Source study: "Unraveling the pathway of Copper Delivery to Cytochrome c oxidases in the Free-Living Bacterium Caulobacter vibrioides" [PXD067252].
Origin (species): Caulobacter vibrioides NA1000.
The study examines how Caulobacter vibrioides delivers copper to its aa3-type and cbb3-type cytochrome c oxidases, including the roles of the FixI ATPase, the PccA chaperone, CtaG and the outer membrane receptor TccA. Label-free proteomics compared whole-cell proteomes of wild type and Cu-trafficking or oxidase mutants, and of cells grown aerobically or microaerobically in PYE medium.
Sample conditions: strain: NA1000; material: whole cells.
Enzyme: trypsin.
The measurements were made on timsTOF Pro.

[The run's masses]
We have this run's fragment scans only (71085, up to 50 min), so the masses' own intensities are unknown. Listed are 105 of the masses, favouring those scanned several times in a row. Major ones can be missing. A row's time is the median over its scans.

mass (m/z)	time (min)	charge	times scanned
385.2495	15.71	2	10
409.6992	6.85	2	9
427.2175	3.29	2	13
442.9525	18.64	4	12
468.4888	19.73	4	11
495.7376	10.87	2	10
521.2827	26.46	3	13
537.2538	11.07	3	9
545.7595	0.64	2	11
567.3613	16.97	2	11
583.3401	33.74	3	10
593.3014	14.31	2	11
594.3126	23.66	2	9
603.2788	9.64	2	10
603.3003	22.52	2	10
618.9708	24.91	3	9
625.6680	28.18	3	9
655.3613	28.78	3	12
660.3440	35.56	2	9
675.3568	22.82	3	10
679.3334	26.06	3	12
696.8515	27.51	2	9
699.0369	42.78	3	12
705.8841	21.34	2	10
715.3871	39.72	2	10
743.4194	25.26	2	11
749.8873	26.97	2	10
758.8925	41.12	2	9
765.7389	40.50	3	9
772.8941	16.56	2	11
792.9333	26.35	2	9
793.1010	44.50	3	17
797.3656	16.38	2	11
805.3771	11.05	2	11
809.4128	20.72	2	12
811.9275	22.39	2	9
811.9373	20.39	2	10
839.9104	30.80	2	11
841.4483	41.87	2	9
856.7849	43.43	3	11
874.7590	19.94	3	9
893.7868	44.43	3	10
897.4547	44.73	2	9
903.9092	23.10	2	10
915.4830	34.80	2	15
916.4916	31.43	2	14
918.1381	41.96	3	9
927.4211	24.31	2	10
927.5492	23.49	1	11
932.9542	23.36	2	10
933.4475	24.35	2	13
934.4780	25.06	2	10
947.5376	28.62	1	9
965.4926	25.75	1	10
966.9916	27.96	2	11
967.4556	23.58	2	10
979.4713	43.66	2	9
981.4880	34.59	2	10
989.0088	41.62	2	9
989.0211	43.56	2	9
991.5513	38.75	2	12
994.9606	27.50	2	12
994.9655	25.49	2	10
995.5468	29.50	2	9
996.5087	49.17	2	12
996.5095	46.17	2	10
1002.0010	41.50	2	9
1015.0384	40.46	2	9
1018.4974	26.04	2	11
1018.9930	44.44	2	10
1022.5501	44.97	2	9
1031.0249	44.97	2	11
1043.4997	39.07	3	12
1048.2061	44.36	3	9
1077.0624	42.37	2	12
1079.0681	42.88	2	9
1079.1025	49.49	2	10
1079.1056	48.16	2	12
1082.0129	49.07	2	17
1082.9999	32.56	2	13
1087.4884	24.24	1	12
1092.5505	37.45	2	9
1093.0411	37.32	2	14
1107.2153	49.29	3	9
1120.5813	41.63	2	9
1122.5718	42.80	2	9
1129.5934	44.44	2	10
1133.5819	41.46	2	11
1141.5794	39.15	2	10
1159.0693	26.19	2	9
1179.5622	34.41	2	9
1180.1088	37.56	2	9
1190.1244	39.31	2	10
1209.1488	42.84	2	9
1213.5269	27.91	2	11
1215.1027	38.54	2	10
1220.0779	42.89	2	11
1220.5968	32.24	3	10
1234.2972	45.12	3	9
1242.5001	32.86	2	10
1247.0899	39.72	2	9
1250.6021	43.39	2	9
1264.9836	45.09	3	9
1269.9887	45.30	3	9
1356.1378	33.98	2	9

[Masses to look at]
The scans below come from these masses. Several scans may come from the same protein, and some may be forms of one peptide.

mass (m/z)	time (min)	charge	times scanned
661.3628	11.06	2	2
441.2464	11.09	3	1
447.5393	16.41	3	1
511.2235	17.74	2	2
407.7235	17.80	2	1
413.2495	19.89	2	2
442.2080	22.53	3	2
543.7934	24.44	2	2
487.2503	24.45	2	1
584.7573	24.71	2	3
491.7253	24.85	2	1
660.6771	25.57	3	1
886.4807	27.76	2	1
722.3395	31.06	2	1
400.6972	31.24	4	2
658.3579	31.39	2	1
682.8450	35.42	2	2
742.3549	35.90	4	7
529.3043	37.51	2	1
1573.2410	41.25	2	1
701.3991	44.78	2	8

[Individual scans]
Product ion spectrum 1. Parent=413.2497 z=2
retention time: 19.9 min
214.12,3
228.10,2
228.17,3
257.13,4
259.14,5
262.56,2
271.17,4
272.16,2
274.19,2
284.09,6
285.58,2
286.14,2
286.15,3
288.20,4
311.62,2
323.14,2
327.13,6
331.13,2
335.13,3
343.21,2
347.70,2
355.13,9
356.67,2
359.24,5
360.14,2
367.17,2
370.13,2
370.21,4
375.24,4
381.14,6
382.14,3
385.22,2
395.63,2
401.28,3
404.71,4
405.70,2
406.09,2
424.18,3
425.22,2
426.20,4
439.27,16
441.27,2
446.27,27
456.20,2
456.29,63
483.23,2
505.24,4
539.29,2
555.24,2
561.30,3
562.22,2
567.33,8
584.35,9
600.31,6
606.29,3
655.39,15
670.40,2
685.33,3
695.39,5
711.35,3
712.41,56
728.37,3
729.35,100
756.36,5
Top candidate: IGAQPAIR
Estimated confidence: almost certain
Also possible: -
Fragment matches: internal GAQ at 257.13, y2-NH3 at 271.17, y3 at 359.24, b4 at 370.21, y4-NH3 at 439.27, y4 at 456.29, y5-NH3 at 567.33, y5 at 584.35, y6 at 655.39, y7-NH3 at 695.39, y7 at 712.41

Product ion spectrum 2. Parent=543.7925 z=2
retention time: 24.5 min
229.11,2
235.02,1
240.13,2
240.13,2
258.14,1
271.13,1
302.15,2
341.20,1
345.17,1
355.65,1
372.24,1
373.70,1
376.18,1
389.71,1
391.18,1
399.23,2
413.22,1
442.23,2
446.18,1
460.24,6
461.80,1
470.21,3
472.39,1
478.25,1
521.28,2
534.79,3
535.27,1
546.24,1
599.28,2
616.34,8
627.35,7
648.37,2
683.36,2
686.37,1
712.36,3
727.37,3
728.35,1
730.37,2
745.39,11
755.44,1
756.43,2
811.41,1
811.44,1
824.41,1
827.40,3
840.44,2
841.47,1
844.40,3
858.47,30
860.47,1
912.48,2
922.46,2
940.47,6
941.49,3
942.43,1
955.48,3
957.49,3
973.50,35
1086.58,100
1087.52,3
Top candidate: LDLERPSEK
Estimated confidence: almost certain
Also possible: -
Fragment matches: y2-H2O at 258.14, y3-H2O at 345.17, internal LER at 399.23, y4-H2O at 442.23, y4 at 460.24, y8-H2O^2 at 478.25, prec-H2O^2 at 534.79, y5 at 616.34, b5 at 627.35, y6-H2O at 727.37, y6-NH3 at 728.35, y6 at 745.39, b7 at 811.44, y7 at 858.47, a8 at 912.48, b8-H2O at 922.46, b8 at 940.47, y8-H2O at 955.48, y8 at 973.50, prec at 1086.58

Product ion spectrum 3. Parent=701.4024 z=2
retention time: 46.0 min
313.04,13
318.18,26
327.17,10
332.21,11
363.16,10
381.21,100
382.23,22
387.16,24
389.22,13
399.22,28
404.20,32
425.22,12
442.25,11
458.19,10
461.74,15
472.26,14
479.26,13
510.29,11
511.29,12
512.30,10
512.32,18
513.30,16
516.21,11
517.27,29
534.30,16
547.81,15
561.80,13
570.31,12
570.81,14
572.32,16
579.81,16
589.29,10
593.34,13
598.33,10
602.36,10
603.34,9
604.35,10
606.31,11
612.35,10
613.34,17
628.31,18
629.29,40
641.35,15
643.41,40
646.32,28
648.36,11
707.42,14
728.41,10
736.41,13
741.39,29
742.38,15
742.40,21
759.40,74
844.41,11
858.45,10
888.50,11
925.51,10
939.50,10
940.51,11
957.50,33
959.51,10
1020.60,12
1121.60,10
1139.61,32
Top candidate: QAFGLELPTLSIL
Estimated confidence: highly likely
Also possible: -
Fragment matches: y3 at 332.21, b4-NH3 at 387.16, internal PTLS at 399.22, b4 at 404.20, b6-H2O at 628.31, b6-NH3 at 629.29, y6 at 643.41, b6 at 646.32, b7-H2O at 741.39, b7-NH3 at 742.38, b7 at 759.40, b9-H2O at 939.50, b9-H2O iso1 at 940.51, b9 at 957.50, b11-H2O at 1139.61

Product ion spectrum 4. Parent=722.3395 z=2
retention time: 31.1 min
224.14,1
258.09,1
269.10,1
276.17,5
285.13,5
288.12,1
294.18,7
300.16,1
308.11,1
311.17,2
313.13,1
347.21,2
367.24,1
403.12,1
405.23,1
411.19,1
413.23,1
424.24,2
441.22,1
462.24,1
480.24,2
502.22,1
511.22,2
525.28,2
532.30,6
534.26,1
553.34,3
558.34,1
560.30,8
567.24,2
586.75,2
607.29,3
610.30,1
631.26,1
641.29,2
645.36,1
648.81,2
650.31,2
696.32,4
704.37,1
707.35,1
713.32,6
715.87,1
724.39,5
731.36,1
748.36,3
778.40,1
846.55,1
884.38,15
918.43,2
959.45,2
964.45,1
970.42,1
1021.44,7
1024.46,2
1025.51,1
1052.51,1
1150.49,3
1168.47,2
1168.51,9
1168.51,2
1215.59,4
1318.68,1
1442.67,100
Top candidate: FKFHGMSEADFK
Estimated confidence: almost certain
Also possible: -
Fragment matches: b2 at 276.17, internal SEA at 288.12, y2 at 294.18, b3-H2O at 405.23, internal KFH at 413.23, y4-H2O at 462.24, y4 at 480.24, y9-H2O^2 at 502.22, y9^2 at 511.22, a4 at 532.30, b4 at 560.30, b10-NH3^2 at 567.24, y11^2 at 648.81, y6 at 696.32, prec-H2O^2 at 713.32, b6 at 748.36, y8 at 884.38, b8 at 964.45, y9 at 1021.44, b10 at 1150.49, y10 at 1168.51

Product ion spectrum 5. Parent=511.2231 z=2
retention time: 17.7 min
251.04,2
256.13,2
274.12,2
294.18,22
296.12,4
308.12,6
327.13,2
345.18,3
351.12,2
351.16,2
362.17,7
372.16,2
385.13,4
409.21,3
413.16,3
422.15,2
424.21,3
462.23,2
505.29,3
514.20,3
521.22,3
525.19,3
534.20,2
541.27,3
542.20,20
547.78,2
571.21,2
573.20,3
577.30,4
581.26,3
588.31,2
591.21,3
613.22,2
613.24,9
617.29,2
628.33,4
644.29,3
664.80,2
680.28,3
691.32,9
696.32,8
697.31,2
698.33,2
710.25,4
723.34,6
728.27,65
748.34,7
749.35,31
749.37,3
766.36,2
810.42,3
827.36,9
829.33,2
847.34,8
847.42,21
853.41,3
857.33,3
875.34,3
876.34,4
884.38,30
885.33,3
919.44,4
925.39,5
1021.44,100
Against scan 4, this peptide measures about 422.23 Da lighter. Recurring here: that scan's y2, y6 and y8. Shifted by that mass: that scan's b10 to 728.27 (b7 here).
Top candidate: HGMSEADFK
Estimated confidence: almost certain
Also possible: -
Fragment matches: y2 at 294.18, b3-H2O at 308.12, y3 at 409.21, b4 at 413.16, y4-H2O at 462.23, b5 at 542.20, b6 at 613.24, y6 at 696.32, b7-H2O at 710.25, b7 at 728.27, y7 at 827.36, a8 at 847.34, b8-H2O at 857.33, b8 at 875.34, y8 at 884.38, prec at 1021.44

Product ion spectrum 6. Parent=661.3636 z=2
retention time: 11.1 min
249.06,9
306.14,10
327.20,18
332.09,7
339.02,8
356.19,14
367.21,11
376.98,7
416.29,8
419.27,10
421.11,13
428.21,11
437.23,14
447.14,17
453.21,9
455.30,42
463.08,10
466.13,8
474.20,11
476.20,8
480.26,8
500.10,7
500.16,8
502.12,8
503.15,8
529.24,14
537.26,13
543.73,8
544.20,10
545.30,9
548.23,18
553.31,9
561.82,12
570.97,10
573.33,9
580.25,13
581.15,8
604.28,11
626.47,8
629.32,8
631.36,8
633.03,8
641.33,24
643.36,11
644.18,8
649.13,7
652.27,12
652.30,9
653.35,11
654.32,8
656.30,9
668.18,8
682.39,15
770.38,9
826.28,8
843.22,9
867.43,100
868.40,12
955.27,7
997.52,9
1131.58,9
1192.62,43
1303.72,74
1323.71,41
Top candidate: KPTKPEPQPGSR
Estimated confidence: highly likely
Also possible: -
Fragment matches: b3 at 327.20, b4 at 455.30, y6 at 641.33, y7 at 770.38, y8 at 867.43

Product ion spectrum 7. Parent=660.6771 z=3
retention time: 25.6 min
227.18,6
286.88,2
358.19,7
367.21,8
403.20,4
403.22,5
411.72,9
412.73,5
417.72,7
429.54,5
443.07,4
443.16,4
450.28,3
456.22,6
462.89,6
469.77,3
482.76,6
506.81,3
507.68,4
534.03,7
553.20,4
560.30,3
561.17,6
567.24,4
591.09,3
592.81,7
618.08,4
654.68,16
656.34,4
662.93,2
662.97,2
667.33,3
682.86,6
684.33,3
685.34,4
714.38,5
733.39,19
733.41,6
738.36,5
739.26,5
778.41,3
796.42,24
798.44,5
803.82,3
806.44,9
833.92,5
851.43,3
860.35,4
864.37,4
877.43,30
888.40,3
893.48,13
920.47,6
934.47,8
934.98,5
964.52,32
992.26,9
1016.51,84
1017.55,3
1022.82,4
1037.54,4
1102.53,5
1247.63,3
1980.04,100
Top candidate: LISDRPNPAPDAPADFRK
Estimated confidence: highly likely
Also possible: -
Fragment matches: b2 at 227.18, y6-H2O^2 at 358.19, y6^2 at 367.21, y3 at 450.28, internal SDRP at 456.22, b9^2 at 482.76, internal PDAPAD at 567.24, y11^2 at 592.81, prec-H2O^3 at 654.68, y6 at 733.39, b7-H2O at 778.41, b7 at 796.42, y15^2 at 833.92, y16^2 at 877.43, b8 at 893.48, b9 at 964.52, y9 at 1016.51, b12 at 1247.63, prec at 1980.04

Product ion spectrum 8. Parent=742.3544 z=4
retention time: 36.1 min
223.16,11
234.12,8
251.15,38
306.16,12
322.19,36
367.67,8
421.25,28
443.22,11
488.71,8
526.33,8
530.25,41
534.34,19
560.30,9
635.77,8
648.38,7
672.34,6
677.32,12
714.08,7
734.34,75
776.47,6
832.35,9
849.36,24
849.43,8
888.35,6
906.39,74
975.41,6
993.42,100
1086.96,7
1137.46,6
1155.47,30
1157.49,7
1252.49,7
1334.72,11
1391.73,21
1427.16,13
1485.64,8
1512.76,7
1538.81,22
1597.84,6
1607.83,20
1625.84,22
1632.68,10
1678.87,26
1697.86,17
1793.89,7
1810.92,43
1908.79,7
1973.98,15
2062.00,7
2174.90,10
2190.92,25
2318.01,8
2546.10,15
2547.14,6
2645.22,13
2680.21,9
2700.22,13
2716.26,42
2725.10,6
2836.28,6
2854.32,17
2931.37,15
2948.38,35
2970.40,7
Top candidate: LHAVINKPGQFEGFSANYSGDGFSHMR
Estimated confidence: almost certain
Also possible: -
Fragment matches: a2 at 223.16, b2 at 251.15, y2 at 306.16, b3 at 322.19, y6^2 at 367.67, b4 at 421.25, y3 at 443.22, y4 at 530.25, b5 at 534.34, y11^2 at 635.77, b6 at 648.38, y5 at 677.32, y26^4 at 714.08, y6 at 734.34, b7 at 776.47, y7 at 849.36, y8 at 906.39, y9-H2O at 975.41, y9 at 993.42, y20-H2O^2 at 1086.96, b12 at 1334.72, b13 at 1391.73, y26^2 at 1427.16, b14 at 1538.81, a15 at 1597.84, b15-H2O at 1607.83, b15 at 1625.84, y15 at 1632.68, b16-H2O at 1678.87, b17-NH3 at 1793.89, b17 at 1810.92, y17 at 1908.79, b18 at 1973.98, y20 at 2190.92, y24 at 2645.22, y25 at 2716.26, y26-NH3 at 2836.28

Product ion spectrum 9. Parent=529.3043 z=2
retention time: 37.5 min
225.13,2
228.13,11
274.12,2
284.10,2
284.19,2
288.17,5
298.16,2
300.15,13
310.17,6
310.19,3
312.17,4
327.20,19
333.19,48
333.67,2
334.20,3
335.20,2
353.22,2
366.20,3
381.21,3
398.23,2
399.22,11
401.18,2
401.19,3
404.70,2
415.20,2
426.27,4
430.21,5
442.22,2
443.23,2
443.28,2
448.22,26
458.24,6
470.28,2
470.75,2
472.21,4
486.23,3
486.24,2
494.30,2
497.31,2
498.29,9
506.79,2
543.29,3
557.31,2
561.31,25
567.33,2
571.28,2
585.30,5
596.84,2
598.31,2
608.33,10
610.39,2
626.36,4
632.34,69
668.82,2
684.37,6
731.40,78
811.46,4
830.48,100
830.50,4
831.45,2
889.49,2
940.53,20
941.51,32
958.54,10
Top candidate: VQVVALDWK
Estimated confidence: almost certain
Also possible: -
Fragment matches: b2 at 228.13, internal VAL at 284.19, internal ALD at 300.15, b3-NH3 at 310.17, b3 at 327.20, y2 at 333.19, y6^2 at 366.20, internal VALD at 399.22, internal LDW at 415.20, b4 at 426.27, y3-H2O at 430.21, y3 at 448.22, b5 at 497.31, y4-H2O at 543.29, y4 at 561.31, b6 at 610.39, y5 at 632.34, y6 at 731.40, y7 at 830.48, y8-H2O at 940.53, y8-NH3 at 941.51, y8 at 958.54

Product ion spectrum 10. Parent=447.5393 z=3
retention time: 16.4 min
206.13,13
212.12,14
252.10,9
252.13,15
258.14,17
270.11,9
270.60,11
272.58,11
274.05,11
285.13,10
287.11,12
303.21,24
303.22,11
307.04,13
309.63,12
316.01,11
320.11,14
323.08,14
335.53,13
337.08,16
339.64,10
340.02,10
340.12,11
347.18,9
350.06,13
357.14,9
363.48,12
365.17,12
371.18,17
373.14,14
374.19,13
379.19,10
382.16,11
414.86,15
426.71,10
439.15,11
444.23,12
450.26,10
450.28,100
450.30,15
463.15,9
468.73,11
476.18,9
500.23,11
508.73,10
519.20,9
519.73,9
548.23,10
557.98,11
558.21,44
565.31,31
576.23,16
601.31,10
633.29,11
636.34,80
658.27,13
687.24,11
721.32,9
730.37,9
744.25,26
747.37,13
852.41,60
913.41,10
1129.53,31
Top candidate: FHGM[Oxidation]SEADFKR
Estimated confidence: almost certain
Also possible: -
Fragment matches: b2 at 285.13, y2 at 303.21, y6-H2O^2 at 374.19, y7^2 at 426.71, y3 at 450.28, y8^2 at 500.23, y9-H2O^2 at 519.73, b5-H2O at 558.21, y4 at 565.31, b5 at 576.23, y5 at 636.34, b6-H2O at 687.24, y6-H2O at 747.37, y7 at 852.41, y10-CH4SO at 1129.53

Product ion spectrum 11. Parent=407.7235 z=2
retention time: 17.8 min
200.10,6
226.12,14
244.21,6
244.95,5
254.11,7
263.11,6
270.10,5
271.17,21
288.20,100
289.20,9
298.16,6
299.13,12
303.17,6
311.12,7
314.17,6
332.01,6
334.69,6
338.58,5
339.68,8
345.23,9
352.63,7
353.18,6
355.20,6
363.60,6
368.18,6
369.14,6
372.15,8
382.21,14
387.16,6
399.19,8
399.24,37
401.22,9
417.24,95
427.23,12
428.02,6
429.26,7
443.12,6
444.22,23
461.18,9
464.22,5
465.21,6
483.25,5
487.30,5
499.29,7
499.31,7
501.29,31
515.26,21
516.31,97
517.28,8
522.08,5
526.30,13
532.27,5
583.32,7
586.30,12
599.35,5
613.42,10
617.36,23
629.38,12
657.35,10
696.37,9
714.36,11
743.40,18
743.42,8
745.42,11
Top candidate: AGS[Dehydrated]TVEIR
Estimated confidence: more likely than not
Also possible: AGST[Dehydrated]VEIR - less likely
The peaks do not settle the modification site.
Fragment matches for the first candidate: y2-NH3 at 271.17, y2 at 288.20, b4 at 299.13, y6-H2O^2 at 334.69, internal S[Dehydrated]TVE at 399.19, y3-H2O at 399.24, y3 at 417.24, y4-NH3 at 499.29, y4 at 516.31, y5-H2O at 599.35, y5 at 617.36, y7 at 743.40

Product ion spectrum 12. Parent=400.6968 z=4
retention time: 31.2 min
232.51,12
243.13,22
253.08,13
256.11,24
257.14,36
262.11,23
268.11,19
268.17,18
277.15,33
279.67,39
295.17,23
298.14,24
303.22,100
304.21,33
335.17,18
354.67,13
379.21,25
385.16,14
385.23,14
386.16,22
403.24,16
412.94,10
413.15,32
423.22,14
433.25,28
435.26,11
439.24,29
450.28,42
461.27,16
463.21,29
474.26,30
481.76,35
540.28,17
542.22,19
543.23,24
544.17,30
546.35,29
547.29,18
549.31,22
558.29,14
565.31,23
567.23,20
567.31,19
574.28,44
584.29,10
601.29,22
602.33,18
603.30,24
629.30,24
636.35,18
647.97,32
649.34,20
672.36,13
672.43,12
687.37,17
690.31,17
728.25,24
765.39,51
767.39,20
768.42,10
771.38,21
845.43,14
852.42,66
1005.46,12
Relative to scan 10, the neutral mass is about 259.16 Da heavier. Shared peaks include that scan's y2, y3, y4, y5 and y7.
Top candidate: FKFHGMSEADFKR
Estimated confidence: almost certain
Also possible: -
Fragment matches: y2 at 303.22, y3-NH3 at 433.25, y3 at 450.28, y4-H2O at 547.29, y4 at 565.31, b10-NH3^2 at 567.23, y5 at 636.35, y6 at 765.39, y7 at 852.42

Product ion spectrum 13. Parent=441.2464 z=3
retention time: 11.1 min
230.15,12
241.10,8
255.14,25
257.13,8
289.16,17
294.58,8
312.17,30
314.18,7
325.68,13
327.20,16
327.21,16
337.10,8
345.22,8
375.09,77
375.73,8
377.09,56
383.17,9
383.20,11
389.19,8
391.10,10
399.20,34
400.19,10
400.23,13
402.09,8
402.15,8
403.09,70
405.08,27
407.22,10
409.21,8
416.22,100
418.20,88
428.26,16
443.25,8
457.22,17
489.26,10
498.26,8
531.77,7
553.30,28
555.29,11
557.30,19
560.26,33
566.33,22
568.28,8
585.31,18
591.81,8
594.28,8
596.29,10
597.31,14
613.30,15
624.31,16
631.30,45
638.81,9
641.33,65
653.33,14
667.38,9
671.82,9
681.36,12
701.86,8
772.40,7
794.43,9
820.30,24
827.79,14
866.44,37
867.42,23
The same neutral mass as scan 6, in a different charge state and at about the same time. Recurring here: that scan's b3, y6 and y8.
Top candidate: KPTKPEPQPGSR
Estimated confidence: highly likely
Also possible: -
Fragment matches: y6-H2O^2 at 312.17, b3 at 327.20, y4-NH3 at 399.20, y4 at 416.22, y9-H2O^2 at 489.26, y9^2 at 498.26, y11^2 at 597.31, y6-NH3 at 624.31, y6 at 641.33, y8 at 867.42

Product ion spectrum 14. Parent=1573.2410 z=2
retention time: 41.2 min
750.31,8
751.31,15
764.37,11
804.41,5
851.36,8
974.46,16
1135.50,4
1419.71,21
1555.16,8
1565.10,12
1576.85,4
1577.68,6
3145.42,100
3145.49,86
Top candidate: FDPFGDATVGQTGAFTPAYNNLGTNNAQTR
Estimated confidence: about even
Also possible: -
Fragment matches: b7 at 750.31, y7 at 804.41, b8 at 851.36, b11 at 1135.50

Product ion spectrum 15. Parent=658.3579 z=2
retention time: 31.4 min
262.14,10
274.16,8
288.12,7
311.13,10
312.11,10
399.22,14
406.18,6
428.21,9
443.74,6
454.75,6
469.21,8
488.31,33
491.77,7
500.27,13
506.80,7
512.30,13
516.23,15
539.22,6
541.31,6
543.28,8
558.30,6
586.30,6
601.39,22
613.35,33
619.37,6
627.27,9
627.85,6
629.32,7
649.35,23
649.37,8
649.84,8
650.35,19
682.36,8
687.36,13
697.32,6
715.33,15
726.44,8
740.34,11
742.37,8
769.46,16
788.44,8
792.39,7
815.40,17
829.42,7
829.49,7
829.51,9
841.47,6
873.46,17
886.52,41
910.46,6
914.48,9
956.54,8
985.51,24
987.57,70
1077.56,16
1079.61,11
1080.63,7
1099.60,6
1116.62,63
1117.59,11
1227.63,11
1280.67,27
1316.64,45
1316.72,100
Top candidate: AQETGEVIIIDK
Estimated confidence: almost certain
Also possible: -
Fragment matches: y2 at 262.14, b3-H2O at 311.13, b3-NH3 at 312.11, b5-H2O at 469.21, y4 at 488.31, y5 at 601.39, prec-H2O^2 at 649.35, prec-NH3^2 at 649.84, b7-H2O at 697.32, b7 at 715.33, y7 at 829.51, y8 at 886.52, y9 at 987.57, y10-NH3 at 1099.60, y10 at 1116.62, y11-NH3 at 1227.63

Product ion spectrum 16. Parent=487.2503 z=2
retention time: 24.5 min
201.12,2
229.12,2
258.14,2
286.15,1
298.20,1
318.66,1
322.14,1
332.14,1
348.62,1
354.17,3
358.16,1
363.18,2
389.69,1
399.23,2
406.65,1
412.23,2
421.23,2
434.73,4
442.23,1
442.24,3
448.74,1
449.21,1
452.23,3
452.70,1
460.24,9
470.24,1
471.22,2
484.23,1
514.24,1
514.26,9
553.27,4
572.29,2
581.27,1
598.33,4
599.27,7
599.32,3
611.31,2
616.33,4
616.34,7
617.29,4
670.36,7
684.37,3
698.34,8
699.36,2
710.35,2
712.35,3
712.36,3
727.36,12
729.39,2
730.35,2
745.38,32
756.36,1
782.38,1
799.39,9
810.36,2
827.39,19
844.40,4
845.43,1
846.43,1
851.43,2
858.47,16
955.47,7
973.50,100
Against scan 2, this peptide measures about 113.08 Da lighter. The peaks in common include scan 2's y4, y5, y6 and y7. Moved by the same mass: scan 2's b5 to 514.26 (b4 here), b7 to 698.34 (b6 here), b8 to 827.39 (b7 here).
Top candidate: DLERPSEK
Estimated confidence: almost certain
Also possible: -
Fragment matches: a2 at 201.12, b2 at 229.12, y2-H2O at 258.14, b3 at 358.16, y3 at 363.18, internal LER at 399.23, y7-NH3^2 at 421.23, y4-H2O at 442.23, y4 at 460.24, internal ERPS at 470.24, b4 at 514.26, y5-H2O at 598.33, y5-NH3 at 599.32, b5 at 611.31, y5 at 616.34, b6 at 698.34, y6 at 745.38, a7 at 799.39, b7-NH3 at 810.36, b7 at 827.39, y7 at 858.47, prec at 973.50

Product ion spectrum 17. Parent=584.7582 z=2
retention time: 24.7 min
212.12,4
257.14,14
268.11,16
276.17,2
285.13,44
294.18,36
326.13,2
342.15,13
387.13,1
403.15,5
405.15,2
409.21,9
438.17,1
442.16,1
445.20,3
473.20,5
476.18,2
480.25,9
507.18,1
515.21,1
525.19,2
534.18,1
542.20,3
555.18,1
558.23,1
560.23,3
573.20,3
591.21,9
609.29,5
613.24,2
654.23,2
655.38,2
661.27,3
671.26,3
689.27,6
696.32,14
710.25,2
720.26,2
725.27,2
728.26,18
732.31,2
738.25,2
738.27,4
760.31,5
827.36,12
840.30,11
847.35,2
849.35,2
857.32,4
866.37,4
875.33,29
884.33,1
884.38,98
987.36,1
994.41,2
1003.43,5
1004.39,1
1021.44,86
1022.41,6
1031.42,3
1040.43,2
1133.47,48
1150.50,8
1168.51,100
Relative to scan 5, this peptide measures about 147.07 Da heavier. Shared peaks include scan 5's y2, y3, y6, y7 and y8. Shifted by that mass: scan 5's b4 to 560.23 (b5 here), b5 to 689.27 (b6 here), b6 to 760.31 (b7 here), b7 to 875.33 (b8 here), b8 to 1022.41 (b9 here).
Top candidate: FHGMSEADFK
Estimated confidence: almost certain
Also possible: -
Fragment matches: a2 at 257.14, y2-H2O at 276.17, b2 at 285.13, y2 at 294.18, internal HGM at 326.13, b3 at 342.15, internal SEAD at 403.15, internal GMSE at 405.15, y3 at 409.21, b8^2 at 438.17, a4 at 445.20, b4 at 473.20, y4 at 480.25, b5 at 560.23, y5 at 609.29, a6 at 661.27, b6-H2O at 671.26, b6 at 689.27, y6 at 696.32, a7 at 732.31, b7 at 760.31, y7 at 827.36, a8 at 847.35, b8-H2O at 857.32, y8-H2O at 866.37, b8 at 875.33, y8 at 884.38, a9 at 994.41, y9-H2O at 1003.43, b9-H2O at 1004.39, y9 at 1021.44, b9 at 1022.41, prec at 1168.51

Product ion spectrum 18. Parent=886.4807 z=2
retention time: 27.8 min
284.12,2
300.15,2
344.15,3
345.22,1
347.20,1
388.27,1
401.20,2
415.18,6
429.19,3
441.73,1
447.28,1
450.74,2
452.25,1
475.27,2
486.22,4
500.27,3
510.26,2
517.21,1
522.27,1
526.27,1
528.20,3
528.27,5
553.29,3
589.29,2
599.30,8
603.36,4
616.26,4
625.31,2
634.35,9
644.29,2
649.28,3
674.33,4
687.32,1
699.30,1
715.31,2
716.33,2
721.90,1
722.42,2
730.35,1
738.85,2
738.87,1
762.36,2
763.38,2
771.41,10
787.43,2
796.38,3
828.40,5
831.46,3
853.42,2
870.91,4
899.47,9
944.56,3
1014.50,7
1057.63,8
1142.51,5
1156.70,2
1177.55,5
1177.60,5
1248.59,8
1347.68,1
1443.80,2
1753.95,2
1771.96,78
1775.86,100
Against scan 15, the neutral mass is about 456.25 Da heavier. Moved by the same mass: that scan's y4 to 944.56 (y8 here), y5 to 1057.63 (y9 here), y9 to 1443.80 (y13 here).
Top candidate: AQETGEVIIIDKQTAR
Estimated confidence: highly likely
Also possible: -
Fragment matches: y3 at 347.20, y4 at 475.27, y5 at 603.36, b6 at 616.26, b7 at 715.31, y13^2 at 722.42, b8 at 828.40, y7 at 831.46, y8 at 944.56, y9 at 1057.63, y10 at 1156.70, y13 at 1443.80, prec at 1771.96

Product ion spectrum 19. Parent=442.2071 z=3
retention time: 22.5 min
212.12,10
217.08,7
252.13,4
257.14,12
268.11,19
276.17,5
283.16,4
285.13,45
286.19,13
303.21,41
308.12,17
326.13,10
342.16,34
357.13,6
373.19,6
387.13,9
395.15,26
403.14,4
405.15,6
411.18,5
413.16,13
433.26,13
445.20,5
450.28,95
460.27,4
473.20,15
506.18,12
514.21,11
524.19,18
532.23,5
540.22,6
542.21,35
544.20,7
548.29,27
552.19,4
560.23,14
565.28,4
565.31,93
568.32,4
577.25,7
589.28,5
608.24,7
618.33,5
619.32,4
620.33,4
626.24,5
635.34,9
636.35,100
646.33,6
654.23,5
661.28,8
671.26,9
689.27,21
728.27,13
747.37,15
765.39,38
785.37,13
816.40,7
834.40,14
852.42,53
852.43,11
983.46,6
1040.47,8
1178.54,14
Compared with scan 10, this peptide measures about 16.00 Da lighter. Shared peaks include that scan's b2, y2, y3, y4, y5 and y7. Moved by the same mass: that scan's b5 to 560.23.
Top candidate: FHGMSEADFKR
Estimated confidence: almost certain
Also possible: -
Fragment matches: internal SE at 217.08, a2 at 257.14, y4^2 at 283.16, b2 at 285.13, y2-NH3 at 286.19, y2 at 303.21, internal HGM at 326.13, b3 at 342.16, internal SEAD at 403.14, internal HGMS at 413.16, y3-NH3 at 433.26, a4 at 445.20, y3 at 450.28, b4 at 473.20, a5 at 532.23, y4-NH3 at 548.29, b5 at 560.23, y4 at 565.31, y10^2 at 589.28, y5-H2O at 618.33, y5-NH3 at 619.32, y5 at 636.35, a6 at 661.28, b6-H2O at 671.26, b6 at 689.27, y6 at 765.39, y7-H2O at 834.40, y7 at 852.42, y8 at 983.46

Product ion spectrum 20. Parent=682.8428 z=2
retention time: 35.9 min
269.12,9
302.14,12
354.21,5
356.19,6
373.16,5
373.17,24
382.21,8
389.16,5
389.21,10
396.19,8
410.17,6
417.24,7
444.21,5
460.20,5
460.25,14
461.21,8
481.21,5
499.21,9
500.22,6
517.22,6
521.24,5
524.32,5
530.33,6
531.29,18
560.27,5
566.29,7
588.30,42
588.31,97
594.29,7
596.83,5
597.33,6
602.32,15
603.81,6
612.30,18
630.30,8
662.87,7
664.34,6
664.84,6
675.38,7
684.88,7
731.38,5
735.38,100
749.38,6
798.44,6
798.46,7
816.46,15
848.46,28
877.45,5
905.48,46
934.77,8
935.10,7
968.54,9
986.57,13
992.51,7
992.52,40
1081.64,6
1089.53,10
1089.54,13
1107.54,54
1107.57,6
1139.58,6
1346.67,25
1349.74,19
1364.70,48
Top candidate: ASVDSGLFGAAVDR
Estimated confidence: almost certain
Also possible: -
Fragment matches: internal SVD at 302.14, b4 at 373.17, y3 at 389.21, b5 at 460.20, y4 at 460.25, b6-H2O at 499.21, b6 at 517.22, y5 at 531.29, y6 at 588.31, a7 at 602.32, y12^2 at 603.81, b7-H2O at 612.30, b7 at 630.30, y7 at 735.38, y8 at 848.46, y9 at 905.48, y10 at 992.51, y11-H2O at 1089.53, y11 at 1107.54

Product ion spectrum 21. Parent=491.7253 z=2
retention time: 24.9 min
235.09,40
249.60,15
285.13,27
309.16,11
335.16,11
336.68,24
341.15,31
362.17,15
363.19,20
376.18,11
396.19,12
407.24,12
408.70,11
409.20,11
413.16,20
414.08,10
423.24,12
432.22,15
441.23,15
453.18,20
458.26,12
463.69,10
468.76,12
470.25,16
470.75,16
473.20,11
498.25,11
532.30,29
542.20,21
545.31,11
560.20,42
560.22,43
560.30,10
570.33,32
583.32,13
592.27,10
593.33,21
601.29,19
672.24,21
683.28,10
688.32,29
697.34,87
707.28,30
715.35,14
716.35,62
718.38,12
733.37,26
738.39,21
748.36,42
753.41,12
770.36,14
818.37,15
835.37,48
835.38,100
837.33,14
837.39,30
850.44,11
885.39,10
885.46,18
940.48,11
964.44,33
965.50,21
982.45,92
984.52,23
Compared with scan 4, this peptide measures about 461.23 Da lighter. The peaks in common include that scan's b4 and b6. Shifted by that mass: that scan's y6 to 235.09 (y2 here), y9 to 560.22 (y5 here), y10 to 707.28 (y6 here).
Top candidate: FKFHGMSE
Estimated confidence: almost certain
Also possible: -
Fragment matches: y2 at 235.09, b5^2 at 309.16, b7-H2O^2 at 409.20, internal HGMS at 413.16, b3 at 423.24, internal KFHG at 470.25, a4 at 532.30, y5-H2O at 542.20, y5 at 560.22, b4 at 560.30, y6 at 707.28, b6 at 748.36, b7-NH3 at 818.37, y7 at 835.37, b7 at 835.38, prec at 982.45

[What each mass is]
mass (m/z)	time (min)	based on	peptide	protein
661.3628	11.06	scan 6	KPTKPEPQPGSR	Antiporter protein (A0A0H3C6S0)
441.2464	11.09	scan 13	KPTKPEPQPGSR	Antiporter protein (A0A0H3C6S0)
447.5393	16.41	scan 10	FHGM[Oxidation]SEADFKR	qoxA
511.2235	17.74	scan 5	HGMSEADFK	qoxA
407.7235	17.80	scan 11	AGS[Dehydrated]TVEIR (site uncertain)	Uncharacterized protein (A0A0H3CDE9)
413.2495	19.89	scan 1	IGAQPAIR	Uncharacterized protein (A0A0H3CDE9)
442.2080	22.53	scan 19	FHGMSEADFKR	qoxA
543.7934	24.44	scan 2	LDLERPSEK	qoxA
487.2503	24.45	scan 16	DLERPSEK	qoxA
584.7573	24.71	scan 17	FHGMSEADFK	qoxA
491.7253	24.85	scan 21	FKFHGMSE	qoxA
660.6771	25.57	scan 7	LISDRPNPAPDAPADFRK	hfaB
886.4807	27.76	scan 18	AQETGEVIIIDKQTAR	Uncharacterized protein (A0A0H3CDE9)
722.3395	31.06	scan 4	FKFHGMSEADFK	qoxA
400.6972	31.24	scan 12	FKFHGMSEADFKR	qoxA
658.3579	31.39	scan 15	AQETGEVIIIDK	Uncharacterized protein (A0A0H3CDE9)
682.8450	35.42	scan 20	ASVDSGLFGAAVDR	qoxA
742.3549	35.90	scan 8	LHAVINKPGQFEGFSANYSGDGFSHMR	qoxA
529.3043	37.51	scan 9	VQVVALDWK	qoxA
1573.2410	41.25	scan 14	FDPFGDATVGQTGAFTPAYNNLGTNNAQTR (uncertain)	hfaB, if the peptide is right
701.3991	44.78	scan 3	QAFGLELPTLSIL	Uncharacterized protein (A0A0H3CDE9)

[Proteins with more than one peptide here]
- Scans 1, 3, 11, 15 and 18: 5 peptides of Uncharacterized protein (CCNA_02913, A0A0H3CDE9). These scans cover residues 67-82, 87-99, 150-157 and 168-175 of its 185 residues.
- Scans 2, 4, 5, 8, 9, 10, 12, 16, 17, 19, 20 and 21: 11 peptides of Ubiquinol oxidase subunit 2 (qoxA, A0A0H3C994). These scans cover residues 141-149, 205-244, 262-270 and 277-290 of its 353 residues.